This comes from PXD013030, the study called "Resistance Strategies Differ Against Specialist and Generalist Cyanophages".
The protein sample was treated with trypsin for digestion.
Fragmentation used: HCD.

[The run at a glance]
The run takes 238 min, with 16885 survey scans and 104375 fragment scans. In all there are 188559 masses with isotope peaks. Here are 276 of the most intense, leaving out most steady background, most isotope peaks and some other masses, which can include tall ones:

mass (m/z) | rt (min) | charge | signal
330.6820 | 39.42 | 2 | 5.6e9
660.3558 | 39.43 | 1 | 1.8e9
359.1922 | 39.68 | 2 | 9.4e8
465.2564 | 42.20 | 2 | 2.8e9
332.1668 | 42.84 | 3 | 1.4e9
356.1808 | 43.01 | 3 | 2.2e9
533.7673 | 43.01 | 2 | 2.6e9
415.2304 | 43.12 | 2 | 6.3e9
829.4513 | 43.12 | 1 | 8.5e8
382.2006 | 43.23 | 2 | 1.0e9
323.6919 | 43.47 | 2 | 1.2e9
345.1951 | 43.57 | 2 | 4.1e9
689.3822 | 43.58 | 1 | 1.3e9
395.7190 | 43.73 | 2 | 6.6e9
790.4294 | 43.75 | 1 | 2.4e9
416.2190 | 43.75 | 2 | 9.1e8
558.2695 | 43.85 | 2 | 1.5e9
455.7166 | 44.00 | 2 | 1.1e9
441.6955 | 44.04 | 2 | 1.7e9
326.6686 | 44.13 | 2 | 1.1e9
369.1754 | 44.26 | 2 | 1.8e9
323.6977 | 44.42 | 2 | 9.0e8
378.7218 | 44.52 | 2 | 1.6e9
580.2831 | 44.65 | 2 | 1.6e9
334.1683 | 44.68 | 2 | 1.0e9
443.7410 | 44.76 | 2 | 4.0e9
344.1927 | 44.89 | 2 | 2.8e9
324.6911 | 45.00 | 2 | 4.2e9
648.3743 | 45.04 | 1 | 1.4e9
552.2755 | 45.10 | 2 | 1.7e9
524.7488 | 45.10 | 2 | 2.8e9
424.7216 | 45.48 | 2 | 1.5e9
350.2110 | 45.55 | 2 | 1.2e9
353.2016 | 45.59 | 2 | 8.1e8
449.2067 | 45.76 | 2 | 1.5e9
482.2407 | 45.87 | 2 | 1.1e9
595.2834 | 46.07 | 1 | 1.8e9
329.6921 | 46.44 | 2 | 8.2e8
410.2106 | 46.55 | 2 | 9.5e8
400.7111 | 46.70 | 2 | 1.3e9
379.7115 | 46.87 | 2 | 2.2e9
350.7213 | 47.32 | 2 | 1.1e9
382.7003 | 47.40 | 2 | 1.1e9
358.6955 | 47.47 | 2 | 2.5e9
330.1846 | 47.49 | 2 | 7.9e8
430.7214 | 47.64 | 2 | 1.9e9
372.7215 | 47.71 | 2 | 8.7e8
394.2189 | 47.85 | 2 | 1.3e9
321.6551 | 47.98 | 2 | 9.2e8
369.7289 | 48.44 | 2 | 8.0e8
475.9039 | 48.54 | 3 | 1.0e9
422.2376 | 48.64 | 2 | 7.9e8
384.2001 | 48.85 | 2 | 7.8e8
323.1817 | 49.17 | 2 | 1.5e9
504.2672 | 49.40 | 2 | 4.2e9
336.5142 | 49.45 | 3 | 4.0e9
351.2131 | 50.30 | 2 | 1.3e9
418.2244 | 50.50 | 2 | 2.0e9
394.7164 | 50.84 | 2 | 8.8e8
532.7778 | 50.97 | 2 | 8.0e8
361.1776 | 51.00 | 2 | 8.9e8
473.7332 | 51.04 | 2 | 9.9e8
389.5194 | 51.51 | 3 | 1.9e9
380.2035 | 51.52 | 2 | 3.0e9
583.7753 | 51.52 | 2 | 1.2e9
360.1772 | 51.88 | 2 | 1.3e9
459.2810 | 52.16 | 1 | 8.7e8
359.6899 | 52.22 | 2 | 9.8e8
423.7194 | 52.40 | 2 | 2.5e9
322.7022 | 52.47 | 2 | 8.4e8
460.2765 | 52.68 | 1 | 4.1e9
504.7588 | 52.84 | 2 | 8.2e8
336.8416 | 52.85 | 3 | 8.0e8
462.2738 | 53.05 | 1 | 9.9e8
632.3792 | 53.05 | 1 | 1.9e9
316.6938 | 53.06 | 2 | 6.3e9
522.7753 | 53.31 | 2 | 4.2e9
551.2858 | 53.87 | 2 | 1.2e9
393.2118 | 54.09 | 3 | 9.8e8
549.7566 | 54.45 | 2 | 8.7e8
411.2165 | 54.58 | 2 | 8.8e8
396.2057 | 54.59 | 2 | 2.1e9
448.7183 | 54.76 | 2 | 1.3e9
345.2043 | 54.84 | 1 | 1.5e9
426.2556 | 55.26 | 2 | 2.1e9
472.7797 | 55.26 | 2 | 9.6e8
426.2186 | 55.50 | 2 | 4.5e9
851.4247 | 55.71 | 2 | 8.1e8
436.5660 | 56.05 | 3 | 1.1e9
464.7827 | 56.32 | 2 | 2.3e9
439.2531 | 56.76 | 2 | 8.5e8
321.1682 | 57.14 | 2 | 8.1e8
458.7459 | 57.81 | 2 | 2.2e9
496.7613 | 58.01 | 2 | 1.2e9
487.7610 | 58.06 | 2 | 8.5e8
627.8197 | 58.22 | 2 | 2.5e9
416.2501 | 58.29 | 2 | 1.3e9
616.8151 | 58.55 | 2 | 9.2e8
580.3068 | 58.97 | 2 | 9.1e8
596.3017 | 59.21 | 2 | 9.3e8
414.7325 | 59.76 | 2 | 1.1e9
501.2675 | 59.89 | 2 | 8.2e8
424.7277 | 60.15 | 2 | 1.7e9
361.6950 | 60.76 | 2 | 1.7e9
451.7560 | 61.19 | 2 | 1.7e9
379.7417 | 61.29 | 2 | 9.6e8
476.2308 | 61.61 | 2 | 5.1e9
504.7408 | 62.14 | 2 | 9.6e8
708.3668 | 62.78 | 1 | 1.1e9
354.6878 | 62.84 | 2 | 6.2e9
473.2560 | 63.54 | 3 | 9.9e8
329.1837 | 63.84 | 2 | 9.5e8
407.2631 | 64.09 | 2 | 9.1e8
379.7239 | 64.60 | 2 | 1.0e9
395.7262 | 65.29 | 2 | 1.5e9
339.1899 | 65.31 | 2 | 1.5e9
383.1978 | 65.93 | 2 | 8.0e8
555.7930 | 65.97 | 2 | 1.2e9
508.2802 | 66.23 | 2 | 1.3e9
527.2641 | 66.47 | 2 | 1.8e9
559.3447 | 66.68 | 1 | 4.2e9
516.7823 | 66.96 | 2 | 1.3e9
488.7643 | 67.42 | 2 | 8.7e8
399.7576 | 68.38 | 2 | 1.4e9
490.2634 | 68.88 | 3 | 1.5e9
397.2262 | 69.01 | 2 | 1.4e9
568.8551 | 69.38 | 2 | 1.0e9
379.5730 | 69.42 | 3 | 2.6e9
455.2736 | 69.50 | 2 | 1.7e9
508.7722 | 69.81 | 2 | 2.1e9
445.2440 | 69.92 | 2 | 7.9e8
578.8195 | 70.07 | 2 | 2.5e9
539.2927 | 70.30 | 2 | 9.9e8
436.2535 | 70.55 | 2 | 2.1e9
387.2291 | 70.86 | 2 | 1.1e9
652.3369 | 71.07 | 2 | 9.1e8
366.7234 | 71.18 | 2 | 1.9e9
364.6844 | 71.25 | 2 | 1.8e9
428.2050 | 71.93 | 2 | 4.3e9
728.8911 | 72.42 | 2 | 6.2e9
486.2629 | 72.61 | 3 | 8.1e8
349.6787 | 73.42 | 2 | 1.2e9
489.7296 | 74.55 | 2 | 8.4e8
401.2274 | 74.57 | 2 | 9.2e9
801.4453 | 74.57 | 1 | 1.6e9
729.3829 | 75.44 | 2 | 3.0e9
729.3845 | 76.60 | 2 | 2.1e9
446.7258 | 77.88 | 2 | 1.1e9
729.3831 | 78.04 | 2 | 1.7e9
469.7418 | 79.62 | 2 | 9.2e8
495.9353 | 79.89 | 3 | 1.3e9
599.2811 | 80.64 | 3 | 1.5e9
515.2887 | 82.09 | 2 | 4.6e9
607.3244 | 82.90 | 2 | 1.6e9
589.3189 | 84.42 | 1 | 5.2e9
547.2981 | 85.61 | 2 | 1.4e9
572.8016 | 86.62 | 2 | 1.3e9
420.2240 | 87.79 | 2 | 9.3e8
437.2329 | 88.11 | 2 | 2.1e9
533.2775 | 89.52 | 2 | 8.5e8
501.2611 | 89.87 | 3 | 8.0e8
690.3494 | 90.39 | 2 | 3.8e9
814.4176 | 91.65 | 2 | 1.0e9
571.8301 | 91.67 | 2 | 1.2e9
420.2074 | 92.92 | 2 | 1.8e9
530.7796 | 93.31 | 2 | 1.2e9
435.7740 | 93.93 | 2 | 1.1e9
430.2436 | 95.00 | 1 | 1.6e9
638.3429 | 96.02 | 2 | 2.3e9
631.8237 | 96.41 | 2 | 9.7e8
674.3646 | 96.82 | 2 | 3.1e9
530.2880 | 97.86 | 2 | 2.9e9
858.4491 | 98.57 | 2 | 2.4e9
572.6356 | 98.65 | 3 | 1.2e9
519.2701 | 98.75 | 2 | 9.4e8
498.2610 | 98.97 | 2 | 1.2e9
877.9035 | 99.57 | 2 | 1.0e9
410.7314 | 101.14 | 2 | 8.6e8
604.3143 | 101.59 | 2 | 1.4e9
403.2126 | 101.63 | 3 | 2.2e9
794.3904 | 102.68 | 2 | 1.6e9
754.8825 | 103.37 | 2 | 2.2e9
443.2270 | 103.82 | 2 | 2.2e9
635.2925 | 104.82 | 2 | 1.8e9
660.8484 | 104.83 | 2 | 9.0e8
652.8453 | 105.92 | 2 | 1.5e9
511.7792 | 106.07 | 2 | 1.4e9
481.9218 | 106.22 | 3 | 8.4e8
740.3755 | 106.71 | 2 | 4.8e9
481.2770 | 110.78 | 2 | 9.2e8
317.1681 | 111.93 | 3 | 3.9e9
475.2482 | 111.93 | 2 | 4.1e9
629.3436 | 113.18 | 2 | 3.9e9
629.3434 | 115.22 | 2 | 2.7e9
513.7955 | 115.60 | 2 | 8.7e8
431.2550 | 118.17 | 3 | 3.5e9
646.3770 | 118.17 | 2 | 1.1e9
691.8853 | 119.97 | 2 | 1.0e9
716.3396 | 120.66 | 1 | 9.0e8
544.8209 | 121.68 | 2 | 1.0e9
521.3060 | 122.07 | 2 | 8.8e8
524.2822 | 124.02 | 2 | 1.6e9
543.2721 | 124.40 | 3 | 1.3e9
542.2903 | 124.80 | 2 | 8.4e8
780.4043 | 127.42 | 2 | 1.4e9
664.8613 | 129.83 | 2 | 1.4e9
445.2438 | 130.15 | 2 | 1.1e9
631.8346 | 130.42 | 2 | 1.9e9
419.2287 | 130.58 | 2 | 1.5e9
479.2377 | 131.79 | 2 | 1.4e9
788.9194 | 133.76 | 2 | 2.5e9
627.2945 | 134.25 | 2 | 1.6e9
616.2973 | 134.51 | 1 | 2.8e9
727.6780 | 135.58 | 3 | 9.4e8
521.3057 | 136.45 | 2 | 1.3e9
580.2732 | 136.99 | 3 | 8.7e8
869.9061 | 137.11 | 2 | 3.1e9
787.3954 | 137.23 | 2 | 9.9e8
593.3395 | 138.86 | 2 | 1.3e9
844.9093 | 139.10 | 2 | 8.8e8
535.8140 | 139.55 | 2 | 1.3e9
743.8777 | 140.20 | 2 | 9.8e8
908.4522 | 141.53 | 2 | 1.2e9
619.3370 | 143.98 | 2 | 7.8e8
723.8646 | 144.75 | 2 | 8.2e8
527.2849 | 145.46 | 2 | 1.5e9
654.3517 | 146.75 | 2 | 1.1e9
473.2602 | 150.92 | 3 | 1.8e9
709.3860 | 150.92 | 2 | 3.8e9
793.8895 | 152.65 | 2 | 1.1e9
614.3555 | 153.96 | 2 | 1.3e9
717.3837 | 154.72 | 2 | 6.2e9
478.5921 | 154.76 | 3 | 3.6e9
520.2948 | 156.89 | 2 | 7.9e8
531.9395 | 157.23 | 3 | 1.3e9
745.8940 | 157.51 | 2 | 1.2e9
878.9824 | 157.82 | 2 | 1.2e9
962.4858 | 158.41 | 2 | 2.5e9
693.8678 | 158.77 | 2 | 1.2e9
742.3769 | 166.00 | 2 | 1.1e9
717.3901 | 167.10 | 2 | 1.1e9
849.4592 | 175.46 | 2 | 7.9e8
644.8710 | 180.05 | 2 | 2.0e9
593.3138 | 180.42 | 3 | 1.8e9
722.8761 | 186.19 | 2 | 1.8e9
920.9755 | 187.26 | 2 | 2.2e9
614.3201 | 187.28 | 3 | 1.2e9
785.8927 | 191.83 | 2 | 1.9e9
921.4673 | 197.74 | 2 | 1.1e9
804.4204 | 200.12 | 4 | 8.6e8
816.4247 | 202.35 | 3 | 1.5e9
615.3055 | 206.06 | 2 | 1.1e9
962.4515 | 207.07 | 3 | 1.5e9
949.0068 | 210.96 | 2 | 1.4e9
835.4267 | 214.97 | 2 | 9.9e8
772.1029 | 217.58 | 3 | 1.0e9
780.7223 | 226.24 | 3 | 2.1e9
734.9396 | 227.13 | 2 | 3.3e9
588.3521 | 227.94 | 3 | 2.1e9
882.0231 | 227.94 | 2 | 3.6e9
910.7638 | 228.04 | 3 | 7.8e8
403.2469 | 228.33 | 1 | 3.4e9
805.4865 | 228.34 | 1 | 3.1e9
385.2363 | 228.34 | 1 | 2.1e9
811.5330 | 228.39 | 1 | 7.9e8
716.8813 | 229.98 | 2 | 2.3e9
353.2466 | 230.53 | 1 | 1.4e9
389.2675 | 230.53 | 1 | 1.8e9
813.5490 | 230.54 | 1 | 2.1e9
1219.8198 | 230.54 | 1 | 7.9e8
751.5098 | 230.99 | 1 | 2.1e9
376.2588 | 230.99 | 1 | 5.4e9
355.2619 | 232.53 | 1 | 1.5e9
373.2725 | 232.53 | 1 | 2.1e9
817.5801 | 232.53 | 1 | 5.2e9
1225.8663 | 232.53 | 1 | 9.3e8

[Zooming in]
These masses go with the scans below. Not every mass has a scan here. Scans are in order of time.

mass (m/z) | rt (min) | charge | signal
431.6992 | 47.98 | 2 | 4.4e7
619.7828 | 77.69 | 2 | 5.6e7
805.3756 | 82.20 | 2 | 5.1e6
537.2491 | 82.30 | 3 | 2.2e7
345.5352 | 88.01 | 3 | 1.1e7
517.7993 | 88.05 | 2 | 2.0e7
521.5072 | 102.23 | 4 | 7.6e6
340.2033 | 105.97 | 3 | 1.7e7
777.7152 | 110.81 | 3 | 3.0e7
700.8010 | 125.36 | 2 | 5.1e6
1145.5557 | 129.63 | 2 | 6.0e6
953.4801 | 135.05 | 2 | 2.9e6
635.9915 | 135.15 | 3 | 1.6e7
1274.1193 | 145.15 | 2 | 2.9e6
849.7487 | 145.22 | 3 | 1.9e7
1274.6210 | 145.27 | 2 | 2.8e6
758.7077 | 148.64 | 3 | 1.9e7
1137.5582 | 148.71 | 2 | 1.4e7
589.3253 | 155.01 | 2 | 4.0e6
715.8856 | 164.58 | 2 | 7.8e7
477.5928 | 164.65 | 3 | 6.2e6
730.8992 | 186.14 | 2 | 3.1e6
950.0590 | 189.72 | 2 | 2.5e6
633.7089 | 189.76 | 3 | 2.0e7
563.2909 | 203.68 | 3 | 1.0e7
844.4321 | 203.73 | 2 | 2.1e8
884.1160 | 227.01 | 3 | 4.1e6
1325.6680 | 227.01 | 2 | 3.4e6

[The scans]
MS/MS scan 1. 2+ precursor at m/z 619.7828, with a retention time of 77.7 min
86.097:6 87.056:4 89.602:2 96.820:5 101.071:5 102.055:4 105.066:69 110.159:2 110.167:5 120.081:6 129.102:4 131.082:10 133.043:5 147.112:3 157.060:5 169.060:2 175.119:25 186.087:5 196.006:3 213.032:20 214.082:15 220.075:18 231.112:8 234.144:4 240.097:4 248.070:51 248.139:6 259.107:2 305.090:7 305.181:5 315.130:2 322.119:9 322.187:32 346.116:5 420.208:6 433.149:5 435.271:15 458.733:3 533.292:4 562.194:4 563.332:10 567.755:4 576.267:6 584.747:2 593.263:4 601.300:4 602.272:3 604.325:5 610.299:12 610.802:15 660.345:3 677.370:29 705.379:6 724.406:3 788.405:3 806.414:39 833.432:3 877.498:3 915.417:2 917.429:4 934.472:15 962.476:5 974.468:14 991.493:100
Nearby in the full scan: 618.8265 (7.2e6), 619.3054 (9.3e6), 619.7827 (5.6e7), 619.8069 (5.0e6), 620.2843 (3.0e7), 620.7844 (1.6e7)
Ion assignments: 175.119 y1+; 322.187 y2+; 435.271 y3+; 563.332 y4+; 677.370 y5+; 806.414 y6+; 934.472 y7+; 991.493 y8+; 576.267 y9++; 248.070 b2+; 305.090 b3+; 433.149 b4+; 562.194 b5+; 660.345 y5-NH3+; 788.405 y6-H2O+; 458.733 y7-H2O++; 974.468 y8-NH3+; 567.755 y9-NH3++; 220.075 a2+; 186.087 internal-GQ; 315.130 internal-GQE; 346.116 internal-C(+57.02)GQ; 86.097 imm L/I; 87.056 imm N; 101.071 imm Q; 102.055 imm E; 120.081 imm F; 133.043 imm C(cam)
Leading candidate: SC(+57.02)GQENQIFR (prob. 99%)

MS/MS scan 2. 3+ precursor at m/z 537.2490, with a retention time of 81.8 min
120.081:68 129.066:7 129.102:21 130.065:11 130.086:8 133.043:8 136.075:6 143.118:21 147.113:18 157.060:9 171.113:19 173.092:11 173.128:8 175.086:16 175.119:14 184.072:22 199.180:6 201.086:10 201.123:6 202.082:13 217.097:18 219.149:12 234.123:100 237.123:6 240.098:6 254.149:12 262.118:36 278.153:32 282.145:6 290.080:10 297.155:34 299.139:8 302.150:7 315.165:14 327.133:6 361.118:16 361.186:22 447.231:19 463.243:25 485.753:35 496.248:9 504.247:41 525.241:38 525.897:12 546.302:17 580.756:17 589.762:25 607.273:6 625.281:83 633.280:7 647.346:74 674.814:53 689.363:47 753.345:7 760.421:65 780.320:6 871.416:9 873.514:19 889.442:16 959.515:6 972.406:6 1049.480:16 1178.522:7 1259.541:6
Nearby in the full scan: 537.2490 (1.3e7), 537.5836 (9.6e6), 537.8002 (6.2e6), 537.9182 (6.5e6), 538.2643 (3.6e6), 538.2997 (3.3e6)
Ion assignments: 147.113 y1+; 278.153 y2+; 504.247 y4+; 689.363 y6+; 889.442 y8+; 1049.480 y9+; 525.241 y9++; 1178.522 y10+; 589.762 y10++; 625.281 y11++; 674.814 y12++; 262.118 b2+; 361.186 b3+; 129.102 y1-H2O+; 130.086 y1-NH3+; 580.756 y10-H2O++; 234.123 a2+; 129.066 internal-AG; 143.118 internal-VA-CO; 171.113 internal-VA; 173.092 internal-AE-CO; 201.086 internal-AE; 290.080 internal-EC(+57.02); 361.118 internal-AEC(+57.02); 120.081 imm F; 133.043 imm C(cam)
Leading candidate: NFVAEC(+57.02)EAGKPEMK (prob. 99%)

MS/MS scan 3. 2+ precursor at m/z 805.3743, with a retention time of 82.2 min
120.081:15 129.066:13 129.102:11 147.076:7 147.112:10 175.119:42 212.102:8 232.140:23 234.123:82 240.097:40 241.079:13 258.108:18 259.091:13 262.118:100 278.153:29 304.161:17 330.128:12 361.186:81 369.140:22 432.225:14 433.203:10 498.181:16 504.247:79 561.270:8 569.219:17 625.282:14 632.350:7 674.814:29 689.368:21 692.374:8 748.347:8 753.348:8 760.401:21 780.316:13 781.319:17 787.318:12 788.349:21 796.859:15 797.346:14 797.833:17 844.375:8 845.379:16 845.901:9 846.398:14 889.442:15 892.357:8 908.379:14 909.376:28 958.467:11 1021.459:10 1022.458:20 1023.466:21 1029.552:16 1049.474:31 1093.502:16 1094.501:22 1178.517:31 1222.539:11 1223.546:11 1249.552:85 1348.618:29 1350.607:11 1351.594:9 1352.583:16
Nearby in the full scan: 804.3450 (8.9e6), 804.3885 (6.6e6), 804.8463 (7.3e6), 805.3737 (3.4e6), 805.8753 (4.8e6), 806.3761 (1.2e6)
The same neutral mass as scan 2, in a different charge state and at about the same time. Shared peaks include that scan's y2+, y4+, y6+, y8+, y9+, y10+, y11++ and y12++.
Ion assignments: 147.112 y1+; 278.153 y2+; 504.247 y4+; 632.350 y5+; 689.368 y6+; 760.401 y7+; 889.442 y8+; 1049.474 y9+; 1178.517 y10+; 1249.552 y11+; 625.282 y11++; 1348.618 y12+; 674.814 y12++; 748.347 y13++; 262.118 b2+; 361.186 b3+; 432.225 b4+; 561.270 b5+; 129.102 y1-H2O+; 234.123 a2+; 796.859 precursor-NH3++; 129.066 internal-AG; 120.081 imm F
Leading candidate: NFVAEC(+57.02)EAGKPEMK (prob. 99%)
Another precursor seems to contribute: EQEEALQM(+15.99)EAEER [z=2] - 175.119 y1+; 258.108 b2+; 304.161 y2+; 433.203 y3+; 780.316 y6+; 908.379 y7+; 1021.459 y8+

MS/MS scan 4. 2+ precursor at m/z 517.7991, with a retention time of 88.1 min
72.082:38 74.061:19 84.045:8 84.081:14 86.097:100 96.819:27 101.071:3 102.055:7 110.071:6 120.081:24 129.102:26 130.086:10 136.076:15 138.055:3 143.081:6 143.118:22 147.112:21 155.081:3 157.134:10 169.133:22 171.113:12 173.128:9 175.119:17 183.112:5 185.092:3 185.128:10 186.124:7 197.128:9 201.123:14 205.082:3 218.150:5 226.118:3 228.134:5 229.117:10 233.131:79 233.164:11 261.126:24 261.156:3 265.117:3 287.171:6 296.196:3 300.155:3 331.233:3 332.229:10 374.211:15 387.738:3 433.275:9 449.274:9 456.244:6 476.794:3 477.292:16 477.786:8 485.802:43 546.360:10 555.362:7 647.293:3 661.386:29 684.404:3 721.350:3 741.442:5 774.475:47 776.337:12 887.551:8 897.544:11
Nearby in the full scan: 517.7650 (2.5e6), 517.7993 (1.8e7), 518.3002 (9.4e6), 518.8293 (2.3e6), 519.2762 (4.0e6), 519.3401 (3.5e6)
Ion assignments: 147.112 y1+; 332.229 y3+; 433.275 y4+; 546.360 y5+; 661.386 y6+; 774.475 y7+; 387.738 y7++; 887.551 y8+; 261.126 b2+; 374.211 b3+; 129.102 y1-H2O+; 130.086 y1-NH3+; 197.128 b2-CH4SO+; 233.131 a2+; 485.802 precursor-CH4SO++; 186.124 internal-GK; 201.123 internal-LD-CO; 229.117 internal-LD; 287.171 internal-TGK; 74.061 imm T; 84.081 imm K-NH3; 86.097 imm L/I
Leading candidate: M(+15.99)LLDLTGKK (prob. 99%)

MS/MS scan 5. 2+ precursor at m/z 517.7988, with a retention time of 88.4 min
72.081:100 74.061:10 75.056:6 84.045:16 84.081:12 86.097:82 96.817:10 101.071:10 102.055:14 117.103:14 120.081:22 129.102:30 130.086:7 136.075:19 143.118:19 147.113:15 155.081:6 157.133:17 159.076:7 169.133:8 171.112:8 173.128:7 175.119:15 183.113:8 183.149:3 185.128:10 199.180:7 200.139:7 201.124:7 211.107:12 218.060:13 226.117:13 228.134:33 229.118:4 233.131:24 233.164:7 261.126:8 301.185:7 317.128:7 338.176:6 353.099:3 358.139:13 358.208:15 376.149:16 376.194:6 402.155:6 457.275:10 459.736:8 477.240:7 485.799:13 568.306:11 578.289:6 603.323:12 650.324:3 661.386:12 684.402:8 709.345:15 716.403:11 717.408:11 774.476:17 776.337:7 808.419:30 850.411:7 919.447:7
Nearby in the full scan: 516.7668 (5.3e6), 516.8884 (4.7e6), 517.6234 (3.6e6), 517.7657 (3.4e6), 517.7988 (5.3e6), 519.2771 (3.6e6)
Same precursor as scan 4 and at about the same time. Shared peaks include scan 4's b2+, y1+, y6+ and y7+.
Ion assignments: 147.113 y1+; 661.386 y6+; 774.476 y7+; 261.126 b2+; 129.102 y1-H2O+; 130.086 y1-NH3+; 233.131 a2+; 485.799 precursor-CH4SO++; 74.061 imm T; 84.081 imm K-NH3; 86.097 imm L/I
Leading candidate: M(+15.99)LLDLTGKK (prob. 90%)
Another precursor seems to contribute: EKPQVGEVVQVGPGK [z=3] - 301.185 y3+; 358.208 y4+; 457.275 y5+; 684.402 y7+

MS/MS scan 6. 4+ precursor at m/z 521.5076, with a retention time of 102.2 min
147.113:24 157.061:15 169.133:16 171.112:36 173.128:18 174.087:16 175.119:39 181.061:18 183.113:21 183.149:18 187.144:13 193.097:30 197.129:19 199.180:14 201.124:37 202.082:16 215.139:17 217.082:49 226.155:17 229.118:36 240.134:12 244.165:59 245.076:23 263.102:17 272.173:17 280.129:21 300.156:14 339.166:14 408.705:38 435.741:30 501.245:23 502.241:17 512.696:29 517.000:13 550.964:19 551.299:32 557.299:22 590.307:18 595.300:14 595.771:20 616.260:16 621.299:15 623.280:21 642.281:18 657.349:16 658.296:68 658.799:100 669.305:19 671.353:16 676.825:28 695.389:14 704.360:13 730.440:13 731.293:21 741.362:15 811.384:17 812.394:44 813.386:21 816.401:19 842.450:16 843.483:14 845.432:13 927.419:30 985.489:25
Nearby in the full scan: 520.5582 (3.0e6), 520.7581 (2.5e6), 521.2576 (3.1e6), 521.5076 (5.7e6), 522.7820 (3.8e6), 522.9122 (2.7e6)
Ion assignments: 147.113 y1+; 244.165 y2+; 695.389 y7+; 842.450 y8+; 550.964 y15+++; 202.082 b2+; 226.155 y2-H2O+; 174.087 a2+; 517.000 precursor-NH3++++; 551.299 y15+++ 13C
Leading candidate: NSDDPEKAHVFFSAHGVPK selected as M+1 (prob. 70%); alternatively another sequence or form (prob. 30%)

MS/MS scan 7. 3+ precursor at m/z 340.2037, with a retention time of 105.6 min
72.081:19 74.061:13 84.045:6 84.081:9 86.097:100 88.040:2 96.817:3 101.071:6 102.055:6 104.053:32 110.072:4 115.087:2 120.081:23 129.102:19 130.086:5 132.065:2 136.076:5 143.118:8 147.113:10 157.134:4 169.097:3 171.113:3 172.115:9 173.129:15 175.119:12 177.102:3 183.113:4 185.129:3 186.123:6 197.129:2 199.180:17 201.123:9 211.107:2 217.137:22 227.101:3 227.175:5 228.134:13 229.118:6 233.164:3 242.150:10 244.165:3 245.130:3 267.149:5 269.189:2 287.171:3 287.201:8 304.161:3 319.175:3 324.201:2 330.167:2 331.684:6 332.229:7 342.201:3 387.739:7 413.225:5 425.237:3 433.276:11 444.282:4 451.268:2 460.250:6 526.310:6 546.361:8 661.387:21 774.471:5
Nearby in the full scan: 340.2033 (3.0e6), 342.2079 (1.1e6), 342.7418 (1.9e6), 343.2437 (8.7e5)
Against scan 5, the neutral mass is about 15.99 Da lighter. The peaks in common include that scan's y1+, y6+ and y7+. Moved by the same mass: scan 5's b2+ to 245.130.
Ion assignments: 147.113 y1+; 74.061 y1++; 332.229 y3+; 433.276 y4+; 546.361 y5+; 661.387 y6+; 774.471 y7+; 387.739 y7++; 444.282 y8++; 245.130 b2+; 129.102 y1-H2O+; 130.086 y1-NH3+; 217.137 a2+; 186.123 internal-GK; 199.180 internal-LL-CO; 201.123 internal-LD-CO; 227.175 internal-LL; 229.118 internal-LD; 287.171 internal-TGK; 330.167 internal-DLT; 342.201 internal-LLD; 84.081 imm K-NH3; 86.097 imm L/I; 88.040 imm D; 104.053 imm M
Leading candidate: MLLDLTGKK (prob. 99%)

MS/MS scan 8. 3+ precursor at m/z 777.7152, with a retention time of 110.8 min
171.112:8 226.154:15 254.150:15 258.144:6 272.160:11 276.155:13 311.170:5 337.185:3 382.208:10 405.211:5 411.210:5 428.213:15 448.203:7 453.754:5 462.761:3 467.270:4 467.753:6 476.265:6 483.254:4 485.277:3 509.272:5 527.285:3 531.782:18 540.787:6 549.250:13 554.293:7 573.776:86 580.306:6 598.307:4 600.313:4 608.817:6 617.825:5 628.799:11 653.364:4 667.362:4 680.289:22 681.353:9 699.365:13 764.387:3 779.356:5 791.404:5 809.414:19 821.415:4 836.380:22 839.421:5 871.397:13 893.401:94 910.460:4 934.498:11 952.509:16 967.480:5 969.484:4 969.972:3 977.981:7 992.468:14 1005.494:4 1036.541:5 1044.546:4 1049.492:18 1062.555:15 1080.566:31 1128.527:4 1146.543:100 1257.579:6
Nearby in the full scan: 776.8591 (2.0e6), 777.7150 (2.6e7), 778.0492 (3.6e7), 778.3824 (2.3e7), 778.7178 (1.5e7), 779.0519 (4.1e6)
Ion assignments: nothing assigned
Leading candidate: no confident match

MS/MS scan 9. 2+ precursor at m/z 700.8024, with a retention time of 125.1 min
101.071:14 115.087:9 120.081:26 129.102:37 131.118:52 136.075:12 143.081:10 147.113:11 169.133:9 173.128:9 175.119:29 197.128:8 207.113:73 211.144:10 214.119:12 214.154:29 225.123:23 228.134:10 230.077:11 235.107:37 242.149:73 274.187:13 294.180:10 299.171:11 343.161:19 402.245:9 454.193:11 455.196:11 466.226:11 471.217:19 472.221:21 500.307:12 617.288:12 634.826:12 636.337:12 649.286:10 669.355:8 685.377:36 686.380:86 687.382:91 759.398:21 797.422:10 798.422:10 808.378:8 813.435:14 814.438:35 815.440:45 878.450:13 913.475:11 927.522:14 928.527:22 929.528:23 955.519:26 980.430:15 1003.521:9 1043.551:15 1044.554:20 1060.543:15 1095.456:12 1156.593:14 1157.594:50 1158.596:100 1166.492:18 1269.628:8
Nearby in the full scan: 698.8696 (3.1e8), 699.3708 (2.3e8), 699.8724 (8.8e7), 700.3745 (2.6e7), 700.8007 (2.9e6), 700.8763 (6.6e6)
Ion assignments: 147.113 y1+; 294.180 y2+; 466.226 y4+; 636.337 y6+; 808.378 y8+; 980.430 y10+; 1095.456 y11+; 1166.492 y12+; 235.107 b2+; 129.102 y1-H2O+; 207.113 a2+; 120.081 imm F
Leading candidate: SFADGN(+0.98)GDGIGDFK (prob. 95%)

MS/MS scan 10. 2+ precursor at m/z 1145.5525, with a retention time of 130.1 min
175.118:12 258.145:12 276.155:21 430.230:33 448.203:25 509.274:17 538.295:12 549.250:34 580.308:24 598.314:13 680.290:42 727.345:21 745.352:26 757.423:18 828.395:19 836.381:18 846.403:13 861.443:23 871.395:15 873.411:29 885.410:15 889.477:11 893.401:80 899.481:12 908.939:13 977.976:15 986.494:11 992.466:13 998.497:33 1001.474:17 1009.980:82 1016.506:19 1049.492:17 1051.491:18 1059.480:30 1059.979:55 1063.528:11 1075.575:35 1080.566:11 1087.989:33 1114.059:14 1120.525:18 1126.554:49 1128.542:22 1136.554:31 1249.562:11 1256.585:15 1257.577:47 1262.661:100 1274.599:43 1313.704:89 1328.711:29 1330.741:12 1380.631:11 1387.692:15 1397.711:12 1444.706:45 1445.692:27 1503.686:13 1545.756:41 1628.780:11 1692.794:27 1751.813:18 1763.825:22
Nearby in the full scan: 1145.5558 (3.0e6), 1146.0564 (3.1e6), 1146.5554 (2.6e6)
Ion assignments: 276.155 y2+; 448.203 y4+; 549.250 y5+; 680.290 y6+; 836.381 y8+; 893.401 y9+; 992.466 y10+; 1049.492 y11+; 1274.599 y13+; 1387.692 y14+; 1444.706 y15+; 1545.756 y16+; 1692.794 y17+; 1763.825 y18+; 1009.980 y21++; 598.314 b7+; 745.352 b8+; 846.403 b9+; 1016.506 b11+; 1397.711 b15+; 258.145 y2-H2O+; 1128.542 y12-H2O+; 1256.585 y13-H2O+; 1257.577 y13-NH3+; 873.411 y18-H2O++; 977.976 y21-CH4SO++; 1001.474 y21-NH3++; 1051.491 y22-H2O++; 509.274 b6-H2O+; 580.308 b7-H2O+; 727.345 b8-H2O+; 828.395 b9-H2O+; 885.410 b10-H2O+; 998.497 b11-H2O+; 1080.566 b12-CH4SO+; 1126.554 b12-H2O+; 1136.554 precursor-H2O++
Leading candidate: LGTPSAAM(+15.99)TGIQPGVGGVMTGDEK (prob. 99%)

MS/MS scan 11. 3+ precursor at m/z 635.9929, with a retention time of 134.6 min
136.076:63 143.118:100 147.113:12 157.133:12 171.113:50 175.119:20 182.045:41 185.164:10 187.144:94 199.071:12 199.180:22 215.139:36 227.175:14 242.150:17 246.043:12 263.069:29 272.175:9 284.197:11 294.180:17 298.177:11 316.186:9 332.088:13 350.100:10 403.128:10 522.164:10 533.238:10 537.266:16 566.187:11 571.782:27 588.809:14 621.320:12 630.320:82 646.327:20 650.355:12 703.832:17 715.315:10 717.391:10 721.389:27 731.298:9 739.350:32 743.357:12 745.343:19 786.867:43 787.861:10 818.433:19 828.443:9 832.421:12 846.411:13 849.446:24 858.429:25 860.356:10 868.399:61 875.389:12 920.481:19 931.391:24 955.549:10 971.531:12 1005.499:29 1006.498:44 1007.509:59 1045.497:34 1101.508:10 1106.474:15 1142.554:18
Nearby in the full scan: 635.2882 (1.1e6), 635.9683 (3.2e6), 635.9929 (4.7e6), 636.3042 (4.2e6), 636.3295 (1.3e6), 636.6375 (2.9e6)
Ion assignments: 175.119 y1+; 717.391 y6+; 818.433 y7+; 1006.498 y9+; 588.809 y11++; 703.832 y13++; 739.350 y14++; 846.411 y16++; 215.139 b2+; 316.186 b3+; 298.177 b3-H2O+; 187.144 a2+; 630.320 precursor-NH3+++
Leading candidate: TLTIADN(+0.98)GIGMTADEVKR (prob. 98%)

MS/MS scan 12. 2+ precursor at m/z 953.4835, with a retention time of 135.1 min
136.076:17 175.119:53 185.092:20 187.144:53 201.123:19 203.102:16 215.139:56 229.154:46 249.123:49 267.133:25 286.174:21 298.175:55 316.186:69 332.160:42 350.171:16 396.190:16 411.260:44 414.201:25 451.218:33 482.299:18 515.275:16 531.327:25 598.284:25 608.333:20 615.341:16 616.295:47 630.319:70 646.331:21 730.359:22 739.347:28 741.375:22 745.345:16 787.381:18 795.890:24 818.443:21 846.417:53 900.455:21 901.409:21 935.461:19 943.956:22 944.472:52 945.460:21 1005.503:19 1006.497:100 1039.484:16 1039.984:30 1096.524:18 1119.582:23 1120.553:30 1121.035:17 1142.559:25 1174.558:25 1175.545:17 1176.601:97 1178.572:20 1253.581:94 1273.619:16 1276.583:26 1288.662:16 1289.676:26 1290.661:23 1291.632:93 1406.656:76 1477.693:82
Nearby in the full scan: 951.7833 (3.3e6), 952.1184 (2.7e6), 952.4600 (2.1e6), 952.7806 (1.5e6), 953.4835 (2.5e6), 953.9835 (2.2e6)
The same neutral mass as scan 11, in a different charge state and at about the same time. The peaks in common include scan 11's b2+, b3+, y1+, y7+, y9+, y14++ and y16++.
Ion assignments: 175.119 y1+; 531.327 y4+; 818.443 y7+; 1006.497 y9+; 1119.582 y10+; 1176.601 y11+; 1291.632 y12+; 1406.656 y13+; 1477.693 y14+; 739.347 y14++; 795.890 y15++; 846.417 y16++; 215.139 b2+; 316.186 b3+; 615.341 b6+; 730.359 b7+; 787.381 b8+; 1273.619 y12-H2O+; 298.175 b3-H2O+; 411.260 b4-H2O+; 482.299 b5-H2O+; 187.144 a2+; 944.472 precursor-H2O++; 286.174 internal-TIA
Leading candidate: TLTIADN(+0.98)GIGMTADEVKR (prob. 99%)

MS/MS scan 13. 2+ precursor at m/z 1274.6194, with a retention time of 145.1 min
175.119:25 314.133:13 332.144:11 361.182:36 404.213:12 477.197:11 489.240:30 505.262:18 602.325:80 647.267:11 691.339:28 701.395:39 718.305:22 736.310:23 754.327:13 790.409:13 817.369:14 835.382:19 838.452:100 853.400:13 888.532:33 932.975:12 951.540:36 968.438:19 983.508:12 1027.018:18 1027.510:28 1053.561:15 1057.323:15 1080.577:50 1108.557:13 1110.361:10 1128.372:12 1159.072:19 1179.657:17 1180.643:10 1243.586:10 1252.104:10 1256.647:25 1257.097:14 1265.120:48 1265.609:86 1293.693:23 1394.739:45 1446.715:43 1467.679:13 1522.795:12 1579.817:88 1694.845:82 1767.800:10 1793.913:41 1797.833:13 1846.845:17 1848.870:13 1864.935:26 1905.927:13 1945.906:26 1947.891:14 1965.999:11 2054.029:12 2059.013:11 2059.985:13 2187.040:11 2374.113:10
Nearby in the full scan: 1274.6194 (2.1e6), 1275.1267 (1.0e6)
Ion assignments: 175.119 y1+; 361.182 y3+; 489.240 y4+; 602.325 y5+; 701.395 y6+; 838.452 y7+; 951.540 y8+; 1080.577 y9+; 1179.657 y10+; 1293.693 y11+; 1394.739 y12+; 1522.795 y13+; 1579.817 y14+; 790.409 y14++; 1694.845 y15+; 1793.913 y16+; 1864.935 y17+; 932.975 y17++; 1965.999 y18+; 983.508 y18++; 1027.018 y19++; 1108.557 y20++; 1159.072 y21++; 332.144 b3+; 754.327 b7+; 853.400 b8+; 1467.679 b14+; 1846.845 b17+; 1945.906 b18+; 2059.013 b19+; 2187.040 b20+; 314.133 b3-H2O+; 477.197 b4-H2O+; 736.310 b7-H2O+; 835.382 b8-H2O+; 1265.120 precursor-H2O++; 1265.609 precursor-NH3++
Leading candidate: TETYSTAVDGQTNVEIHVLQGER selected as M+1 (prob. 99%)

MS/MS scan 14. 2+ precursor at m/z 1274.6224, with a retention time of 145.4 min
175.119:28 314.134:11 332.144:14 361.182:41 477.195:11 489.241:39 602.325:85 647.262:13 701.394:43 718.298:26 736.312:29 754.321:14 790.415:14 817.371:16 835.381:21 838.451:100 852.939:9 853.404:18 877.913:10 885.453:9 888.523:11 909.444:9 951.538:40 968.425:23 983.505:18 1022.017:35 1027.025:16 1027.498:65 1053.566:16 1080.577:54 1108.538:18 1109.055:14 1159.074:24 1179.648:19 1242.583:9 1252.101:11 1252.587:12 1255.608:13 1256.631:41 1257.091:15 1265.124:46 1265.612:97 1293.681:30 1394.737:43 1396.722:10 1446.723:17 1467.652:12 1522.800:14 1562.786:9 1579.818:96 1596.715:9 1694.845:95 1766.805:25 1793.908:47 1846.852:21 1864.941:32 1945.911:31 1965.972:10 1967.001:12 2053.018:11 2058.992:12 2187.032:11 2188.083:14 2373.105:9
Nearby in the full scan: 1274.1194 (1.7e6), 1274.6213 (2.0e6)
Ion assignments: 175.119 y1+; 361.182 y3+; 489.241 y4+; 602.325 y5+; 701.394 y6+; 838.451 y7+; 951.538 y8+; 1080.577 y9+; 1179.648 y10+; 1293.681 y11+; 1394.737 y12+; 1522.800 y13+; 1579.818 y14+; 790.415 y14++; 1694.845 y15+; 1793.908 y16+; 1864.941 y17+; 1965.972 y18+; 983.505 y18++; 2053.018 y19+; 1027.025 y19++; 1108.538 y20++; 1159.074 y21++; 332.144 b3+; 754.321 b7+; 853.404 b8+; 968.425 b9+; 1467.652 b14+; 1596.715 b15+; 1846.852 b17+; 1945.911 b18+; 2058.992 b19+; 2187.032 b20+; 2373.105 b22+; 1562.786 y14-NH3+; 314.134 b3-H2O+; 477.195 b4-H2O+; 736.312 b7-H2O+; 835.381 b8-H2O+; 1265.124 precursor-H2O++; 1265.612 precursor-NH3++
Leading candidate: TETYSTAVDGQTNVEIHVLQGER selected as M+1 (prob. 99%)

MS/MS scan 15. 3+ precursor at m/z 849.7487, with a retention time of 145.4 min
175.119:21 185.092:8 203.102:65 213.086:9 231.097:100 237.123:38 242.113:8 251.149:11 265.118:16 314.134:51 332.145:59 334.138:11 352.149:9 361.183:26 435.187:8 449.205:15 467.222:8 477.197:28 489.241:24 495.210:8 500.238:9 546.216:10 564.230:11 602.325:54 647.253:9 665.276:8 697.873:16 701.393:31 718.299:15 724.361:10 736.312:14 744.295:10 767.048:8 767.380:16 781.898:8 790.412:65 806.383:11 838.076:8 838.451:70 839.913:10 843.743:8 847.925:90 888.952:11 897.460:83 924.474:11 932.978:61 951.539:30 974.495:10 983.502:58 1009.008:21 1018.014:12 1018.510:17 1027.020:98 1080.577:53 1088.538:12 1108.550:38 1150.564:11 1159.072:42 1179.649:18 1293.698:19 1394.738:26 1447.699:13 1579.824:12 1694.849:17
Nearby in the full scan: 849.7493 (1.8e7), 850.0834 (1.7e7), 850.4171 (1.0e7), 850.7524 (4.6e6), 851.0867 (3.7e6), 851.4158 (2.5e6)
Ion assignments: 175.119 y1+; 361.183 y3+; 489.241 y4+; 602.325 y5+; 701.393 y6+; 838.451 y7+; 951.539 y8+; 1080.577 y9+; 1179.649 y10+; 1293.698 y11+; 1394.738 y12+; 697.873 y12++; 1579.824 y14+; 790.412 y14++; 1694.849 y15+; 847.925 y15++; 897.460 y16++; 932.978 y17++; 983.502 y18++; 1027.020 y19++; 1108.550 y20++; 1159.072 y21++; 231.097 b2+; 332.145 b3+; 495.210 b4+; 781.898 y14-NH3++; 888.952 y16-NH3++; 924.474 y17-NH3++; 974.495 y18-H2O++; 1018.014 y19-H2O++; 1018.510 y19-NH3++; 1150.564 y21-NH3++; 213.086 b2-H2O+; 314.134 b3-H2O+; 477.197 b4-H2O+; 564.230 b5-H2O+; 665.276 b6-H2O+; 736.312 b7-H2O+; 203.102 a2+; 843.743 precursor-H2O+++; 237.123 internal-TY-CO; 251.149 internal-IH; 265.118 internal-TY; 334.138 internal-TYS-H2O; 352.149 internal-TYS
Leading candidate: TETYSTAVDGQTNVEIHVLQGER (prob. 99%)

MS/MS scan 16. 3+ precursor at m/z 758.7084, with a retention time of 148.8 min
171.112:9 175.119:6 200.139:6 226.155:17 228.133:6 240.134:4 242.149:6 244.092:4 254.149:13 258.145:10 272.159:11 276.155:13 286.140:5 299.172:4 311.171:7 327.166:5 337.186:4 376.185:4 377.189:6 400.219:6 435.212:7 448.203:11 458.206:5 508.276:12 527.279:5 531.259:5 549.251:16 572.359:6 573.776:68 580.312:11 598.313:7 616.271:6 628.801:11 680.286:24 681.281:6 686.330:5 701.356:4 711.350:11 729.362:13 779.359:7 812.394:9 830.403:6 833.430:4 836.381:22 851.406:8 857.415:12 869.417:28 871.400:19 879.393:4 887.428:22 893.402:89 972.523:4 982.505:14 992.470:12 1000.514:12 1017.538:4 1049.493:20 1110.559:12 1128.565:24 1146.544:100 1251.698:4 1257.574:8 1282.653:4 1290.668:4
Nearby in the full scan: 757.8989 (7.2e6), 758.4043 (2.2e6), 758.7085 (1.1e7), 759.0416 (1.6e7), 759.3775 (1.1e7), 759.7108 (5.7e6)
Against scan 10, this peptide measures about 15.99 Da lighter. Shared peaks include scan 10's y2+, y4+, y5+, y6+, y8+, y9+, y10+ and y11+. Shifted by that mass: scan 10's b8+ to 729.362, b9+ to 830.403, b11+ to 1000.514.
Ion assignments: 276.155 y2+; 448.203 y4+; 549.251 y5+; 680.286 y6+; 779.359 y7+; 836.381 y8+; 893.402 y9+; 992.470 y10+; 1049.493 y11+; 1146.544 y12+; 573.776 y12++; 171.112 b2+; 272.159 b3+; 527.279 b6+; 598.313 b7+; 729.362 b8+; 830.403 b9+; 887.428 b10+; 1000.514 b11+; 1128.565 b12+; 1282.653 b14+; 258.145 y2-H2O+; 1257.574 y13-NH3+; 628.801 y13-H2O++; 254.149 b3-H2O+; 580.312 b7-H2O+; 711.350 b8-H2O+; 812.394 b9-H2O+; 869.417 b10-H2O+; 982.505 b11-H2O+; 1110.559 b12-H2O+; 972.523 a11+; 242.149 internal-IQ; 286.140 internal-TPS; 299.172 internal-GIQ; 311.171 internal-PGVG; 327.166 internal-PSAA; 400.219 internal-TGIQ; 458.206 internal-PSAAM
Leading candidate: LGTPSAAMTGIQPGVGGVMTGDEK (prob. 99%)

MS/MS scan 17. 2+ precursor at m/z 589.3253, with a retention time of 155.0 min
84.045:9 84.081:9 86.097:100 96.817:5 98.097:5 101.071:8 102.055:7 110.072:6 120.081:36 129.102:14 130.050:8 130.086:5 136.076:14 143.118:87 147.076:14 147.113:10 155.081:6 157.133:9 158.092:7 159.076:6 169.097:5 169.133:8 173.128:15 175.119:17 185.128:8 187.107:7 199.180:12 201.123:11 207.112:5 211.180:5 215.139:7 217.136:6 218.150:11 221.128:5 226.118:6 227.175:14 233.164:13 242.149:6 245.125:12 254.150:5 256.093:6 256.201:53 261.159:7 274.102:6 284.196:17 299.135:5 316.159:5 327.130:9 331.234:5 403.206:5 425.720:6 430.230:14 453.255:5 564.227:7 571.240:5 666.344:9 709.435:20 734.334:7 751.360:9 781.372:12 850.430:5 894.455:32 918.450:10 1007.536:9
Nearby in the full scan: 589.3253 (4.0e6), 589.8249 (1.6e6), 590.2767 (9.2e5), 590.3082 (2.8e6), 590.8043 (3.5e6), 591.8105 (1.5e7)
Ion assignments: 147.113 y1+; 218.150 y2+; 331.234 y3+; 666.344 y6+; 781.372 y7+; 894.455 y8+; 1007.536 y9+; 284.196 b2+; 129.102 y1-H2O+; 130.086 y1-NH3+; 201.123 y2-NH3+; 143.118 a1+; 256.201 a2+; 157.133 internal-IA-CO; 185.128 internal-IA; 199.180 internal-LI-CO; 227.175 internal-LI; 84.081 imm K-NH3; 86.097 imm L/I; 136.076 imm Y
Leading candidate: (+57.02)-ILIDGYDIAK (prob. 85%); alternatively another sequence or form (prob. 15%)

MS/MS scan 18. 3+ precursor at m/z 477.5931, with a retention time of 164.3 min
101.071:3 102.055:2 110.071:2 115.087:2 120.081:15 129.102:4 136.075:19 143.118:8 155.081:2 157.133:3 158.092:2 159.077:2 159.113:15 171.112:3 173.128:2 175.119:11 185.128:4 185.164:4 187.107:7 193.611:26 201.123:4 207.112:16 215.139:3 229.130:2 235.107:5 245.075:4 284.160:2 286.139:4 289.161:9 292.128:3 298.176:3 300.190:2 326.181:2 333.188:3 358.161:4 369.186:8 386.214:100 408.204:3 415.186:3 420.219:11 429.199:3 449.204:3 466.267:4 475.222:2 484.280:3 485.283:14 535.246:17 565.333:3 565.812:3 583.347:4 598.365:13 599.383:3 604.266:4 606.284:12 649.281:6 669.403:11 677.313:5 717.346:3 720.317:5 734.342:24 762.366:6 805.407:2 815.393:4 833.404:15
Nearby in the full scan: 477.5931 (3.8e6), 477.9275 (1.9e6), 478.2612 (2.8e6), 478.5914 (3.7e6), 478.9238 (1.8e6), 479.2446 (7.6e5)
Ion assignments: 175.119 y1+; 289.161 y3+; 386.214 y4+; 193.611 y4++; 485.283 y5+; 598.365 y6+; 669.403 y7+; 235.107 b2+; 292.128 b3+; 649.281 b6+; 762.366 b7+; 833.404 b8+; 158.092 y1-NH3+; 369.186 y4-NH3+; 815.393 b8-H2O+; 207.112 a2+; 805.407 a8+; 143.118 internal-GI-CO; 155.081 internal-PG; 157.133 internal-IA-CO; 171.112 internal-GI; 185.128 internal-IA; 245.075 internal-DE; 286.139 internal-GID; 358.161 internal-IDE; 429.199 internal-DEIA; 449.204 internal-YGID; 102.055 imm E; 136.075 imm Y
Leading candidate: AYGIDEIALVPGGR (prob. 99%)
Another precursor seems to contribute: SVITTVVGAADSASR [z=3] - 187.107 b2+; 300.190 b3+; 333.188 y3+; 420.219 y4+; 535.246 y5+; 606.284 y6+; 734.342 y8+

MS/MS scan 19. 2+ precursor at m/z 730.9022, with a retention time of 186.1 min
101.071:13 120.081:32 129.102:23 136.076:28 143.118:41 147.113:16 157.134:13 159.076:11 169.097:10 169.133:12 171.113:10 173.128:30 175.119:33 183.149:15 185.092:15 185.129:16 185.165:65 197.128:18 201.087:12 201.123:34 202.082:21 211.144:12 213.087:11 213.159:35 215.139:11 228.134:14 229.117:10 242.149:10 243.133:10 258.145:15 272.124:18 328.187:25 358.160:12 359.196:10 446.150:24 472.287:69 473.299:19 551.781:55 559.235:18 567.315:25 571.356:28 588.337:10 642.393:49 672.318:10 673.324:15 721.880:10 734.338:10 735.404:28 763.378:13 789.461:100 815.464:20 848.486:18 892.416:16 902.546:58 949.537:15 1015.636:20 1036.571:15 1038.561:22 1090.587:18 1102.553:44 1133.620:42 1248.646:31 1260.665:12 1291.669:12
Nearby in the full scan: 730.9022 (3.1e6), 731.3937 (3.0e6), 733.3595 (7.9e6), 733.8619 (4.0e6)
Ion assignments: 147.113 y1+; 588.337 y5+; 735.404 y6+; 848.486 y7+; 949.537 y8+; 1036.571 y9+; 1133.620 y10+; 567.315 y10++; 1248.646 y11+; 213.159 b2+; 328.187 b3+; 129.102 y1-H2O+; 359.196 y6-H2O++; 185.165 a2+; 101.071 imm Q; 120.081 imm F
Leading candidate: LVDPSTLFDVQVK (prob. 99%)

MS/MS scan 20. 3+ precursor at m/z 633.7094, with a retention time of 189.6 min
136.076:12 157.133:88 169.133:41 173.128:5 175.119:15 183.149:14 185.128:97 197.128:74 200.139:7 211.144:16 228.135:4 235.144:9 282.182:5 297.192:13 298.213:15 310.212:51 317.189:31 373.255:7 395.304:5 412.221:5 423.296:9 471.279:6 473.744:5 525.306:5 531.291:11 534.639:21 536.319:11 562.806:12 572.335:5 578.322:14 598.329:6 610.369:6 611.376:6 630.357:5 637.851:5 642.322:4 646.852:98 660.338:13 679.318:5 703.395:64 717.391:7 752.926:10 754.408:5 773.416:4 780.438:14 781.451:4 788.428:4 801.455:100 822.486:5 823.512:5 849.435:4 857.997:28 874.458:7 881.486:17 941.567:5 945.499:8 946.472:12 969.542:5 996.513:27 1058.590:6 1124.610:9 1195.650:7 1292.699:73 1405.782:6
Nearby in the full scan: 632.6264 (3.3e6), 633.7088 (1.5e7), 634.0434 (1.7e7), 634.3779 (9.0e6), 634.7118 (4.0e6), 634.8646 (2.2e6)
Ion assignments: 175.119 y1+; 373.255 y3+; 536.319 y4+; 317.189 y5++; 780.438 y6+; 881.486 y7+; 996.513 y8+; 1124.610 y9+; 562.806 y9++; 1195.650 y10+; 598.329 y10++; 1292.699 y11+; 646.852 y11++; 1405.782 y12+; 703.395 y12++; 752.926 y13++; 801.455 y14++; 534.639 y14+++; 857.997 y15++; 572.335 y15+++; 185.128 b2+; 298.213 b3+; 637.851 y11-H2O++; 157.133 a2+; 169.133 internal-PV-CO; 183.149 internal-LP-CO; 197.128 internal-PV; 200.139 internal-AK; 211.144 internal-LP; 282.182 internal-LPA; 297.192 internal-PAK; 310.212 internal-LPV; 412.221 internal-PAKD; 423.296 internal-ILPV; 660.338 internal-PAKDTF; 136.076 imm Y
Leading candidate: AILPVLPAKDTFPYVVR (prob. 99%)

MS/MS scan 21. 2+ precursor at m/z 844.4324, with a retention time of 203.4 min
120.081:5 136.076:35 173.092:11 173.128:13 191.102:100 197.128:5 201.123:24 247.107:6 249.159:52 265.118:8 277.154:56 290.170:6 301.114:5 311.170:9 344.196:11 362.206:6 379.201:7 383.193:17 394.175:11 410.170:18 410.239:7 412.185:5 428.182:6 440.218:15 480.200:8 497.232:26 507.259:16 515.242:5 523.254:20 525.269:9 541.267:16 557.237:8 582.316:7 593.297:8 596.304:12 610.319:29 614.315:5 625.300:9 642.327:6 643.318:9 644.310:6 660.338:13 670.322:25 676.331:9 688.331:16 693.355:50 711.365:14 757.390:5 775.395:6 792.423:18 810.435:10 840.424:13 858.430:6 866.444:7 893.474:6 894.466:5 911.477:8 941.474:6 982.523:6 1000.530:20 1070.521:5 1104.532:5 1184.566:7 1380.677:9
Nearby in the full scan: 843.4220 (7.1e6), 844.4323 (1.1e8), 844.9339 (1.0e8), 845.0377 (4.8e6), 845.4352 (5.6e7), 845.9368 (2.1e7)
Ion assignments: 191.102 y2+; 290.170 y3+; 1000.530 y10+; 277.154 b2+; 440.218 b3+; 541.267 b4+; 688.331 b5+; 941.474 b8+; 1070.521 b9+; 1184.566 b10+; 173.092 y2-H2O+; 982.523 y10-H2O+; 523.254 b4-H2O+; 670.322 b5-H2O+; 866.444 b7-H2O+; 1380.677 b12-H2O+; 249.159 a2+; 660.338 a5+; 173.128 internal-TV-CO; 197.128 internal-PV; 201.123 internal-TV; 247.107 internal-YT-H2O; 265.118 internal-YT; 301.114 internal-GEN; 344.196 internal-FPV; 383.193 internal-PVGE; 394.175 internal-YTF-H2O; 410.170 internal-YYT-H2O; 412.185 internal-YTF; 428.182 internal-YYT; 497.232 internal-PVGEN; 610.319 internal-PVGENL; 120.081 imm F; 136.076 imm Y
Leading candidate: LYYTFPVGENLTVTA (prob. 99%)

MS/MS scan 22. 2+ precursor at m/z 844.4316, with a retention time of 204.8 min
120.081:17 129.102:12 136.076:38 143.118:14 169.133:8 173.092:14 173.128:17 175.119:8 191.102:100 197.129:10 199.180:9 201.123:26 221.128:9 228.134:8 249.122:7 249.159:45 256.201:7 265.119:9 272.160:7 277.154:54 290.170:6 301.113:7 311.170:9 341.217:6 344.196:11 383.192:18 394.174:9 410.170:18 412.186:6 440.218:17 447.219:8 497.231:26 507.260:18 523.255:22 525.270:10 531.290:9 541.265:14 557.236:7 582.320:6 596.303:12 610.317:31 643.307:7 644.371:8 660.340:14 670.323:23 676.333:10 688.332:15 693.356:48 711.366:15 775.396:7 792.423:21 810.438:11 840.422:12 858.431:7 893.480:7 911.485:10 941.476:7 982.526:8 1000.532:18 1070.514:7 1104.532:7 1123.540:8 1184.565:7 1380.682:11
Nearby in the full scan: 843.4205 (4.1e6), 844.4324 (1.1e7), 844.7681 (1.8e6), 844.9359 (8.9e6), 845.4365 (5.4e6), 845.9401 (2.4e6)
The same precursor as scan 21. Recurring here: scan 21's b4+, b5+, b8+, b9+, b10+, y2+, y3+ and y10+.
Ion assignments: 191.102 y2+; 290.170 y3+; 1000.532 y10+; 277.154 b2+; 440.218 b3+; 541.265 b4+; 688.332 b5+; 941.476 b8+; 1070.514 b9+; 1184.565 b10+; 173.092 y2-H2O+; 272.160 y3-H2O+; 982.526 y10-H2O+; 523.255 b4-H2O+; 670.323 b5-H2O+; 1380.682 b12-H2O+; 249.159 a2+; 660.340 a5+; 169.133 internal-PV-CO; 173.128 internal-TV-CO; 197.129 internal-PV; 201.123 internal-TV; 221.128 internal-TF-CO; 228.134 internal-NL; 249.122 internal-TF; 265.119 internal-YT; 301.113 internal-GEN; 344.196 internal-FPV; 383.192 internal-PVGE; 394.174 internal-YTF-H2O; 412.186 internal-YTF; 497.231 internal-PVGEN; 610.317 internal-PVGENL; 120.081 imm F; 136.076 imm Y
Leading candidate: LYYTFPVGENLTVTA (prob. 99%)

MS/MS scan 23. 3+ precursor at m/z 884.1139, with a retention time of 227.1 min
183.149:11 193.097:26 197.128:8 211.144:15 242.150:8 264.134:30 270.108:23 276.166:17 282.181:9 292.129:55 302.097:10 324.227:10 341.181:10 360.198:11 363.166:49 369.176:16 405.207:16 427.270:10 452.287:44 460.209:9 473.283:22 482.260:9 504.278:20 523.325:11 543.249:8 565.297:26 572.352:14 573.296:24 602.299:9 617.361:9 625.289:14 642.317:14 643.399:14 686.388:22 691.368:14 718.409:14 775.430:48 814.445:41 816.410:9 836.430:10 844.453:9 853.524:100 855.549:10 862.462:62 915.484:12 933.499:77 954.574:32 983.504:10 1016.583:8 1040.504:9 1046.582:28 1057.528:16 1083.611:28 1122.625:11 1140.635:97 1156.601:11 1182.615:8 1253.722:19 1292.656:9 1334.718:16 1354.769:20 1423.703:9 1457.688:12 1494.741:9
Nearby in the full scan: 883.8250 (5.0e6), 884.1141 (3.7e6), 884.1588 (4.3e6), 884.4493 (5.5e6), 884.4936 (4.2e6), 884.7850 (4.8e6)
Ion assignments: 276.166 y2+; 405.207 y3+; 504.278 y4+; 617.361 y5+; 718.409 y6+; 775.430 y7+; 862.462 y8+; 933.499 y9+; 1046.582 y10+; 1423.703 y13+; 1494.741 y14+; 543.249 b6+; 642.317 b7+; 1057.528 b12+; 1156.601 b13+; 1457.688 b16+; 844.453 y8-H2O+; 915.484 y9-H2O+; 625.289 b7-NH3+; 1040.504 b12-NH3+; 242.150 internal-GLA; 302.097 internal-ADD
Leading candidate: NNSGGLVSSGLAVADDFLASGTIVETR (prob. 99%)

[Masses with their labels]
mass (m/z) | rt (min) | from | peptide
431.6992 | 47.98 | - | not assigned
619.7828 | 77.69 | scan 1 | SC(+57.02)GQENQIFR
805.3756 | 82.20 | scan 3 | NFVAEC(+57.02)EAGKPEMK
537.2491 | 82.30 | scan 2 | NFVAEC(+57.02)EAGKPEMK
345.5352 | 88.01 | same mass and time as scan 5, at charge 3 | M(+15.99)LLDLTGKK
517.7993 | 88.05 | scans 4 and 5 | M(+15.99)LLDLTGKK
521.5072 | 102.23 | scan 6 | NSDDPEKAHVFFSAHGVPK selected as M+1 (uncertain)
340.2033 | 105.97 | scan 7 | MLLDLTGKK
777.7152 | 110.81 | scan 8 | not assigned
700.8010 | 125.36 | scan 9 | SFADGN(+0.98)GDGIGDFK
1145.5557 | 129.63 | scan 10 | LGTPSAAM(+15.99)TGIQPGVGGVMTGDEK
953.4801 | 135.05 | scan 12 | TLTIADN(+0.98)GIGMTADEVKR
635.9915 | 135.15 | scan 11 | TLTIADN(+0.98)GIGMTADEVKR
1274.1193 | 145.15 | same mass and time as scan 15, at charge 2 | TETYSTAVDGQTNVEIHVLQGER
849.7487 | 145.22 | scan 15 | TETYSTAVDGQTNVEIHVLQGER
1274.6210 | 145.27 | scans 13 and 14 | TETYSTAVDGQTNVEIHVLQGER selected as M+1
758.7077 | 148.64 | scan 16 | LGTPSAAMTGIQPGVGGVMTGDEK
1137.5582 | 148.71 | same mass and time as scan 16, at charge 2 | LGTPSAAMTGIQPGVGGVMTGDEK
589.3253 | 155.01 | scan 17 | (+57.02)-ILIDGYDIAK
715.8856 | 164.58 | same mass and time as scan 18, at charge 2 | AYGIDEIALVPGGR
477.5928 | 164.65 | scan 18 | AYGIDEIALVPGGR
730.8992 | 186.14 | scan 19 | LVDPSTLFDVQVK
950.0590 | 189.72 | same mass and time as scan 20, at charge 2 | AILPVLPAKDTFPYVVR
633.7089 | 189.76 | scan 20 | AILPVLPAKDTFPYVVR
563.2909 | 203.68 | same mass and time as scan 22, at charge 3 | LYYTFPVGENLTVTA
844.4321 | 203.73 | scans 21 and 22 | LYYTFPVGENLTVTA
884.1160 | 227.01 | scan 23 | NNSGGLVSSGLAVADDFLASGTIVETR
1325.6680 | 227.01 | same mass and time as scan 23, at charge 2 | NNSGGLVSSGLAVADDFLASGTIVETR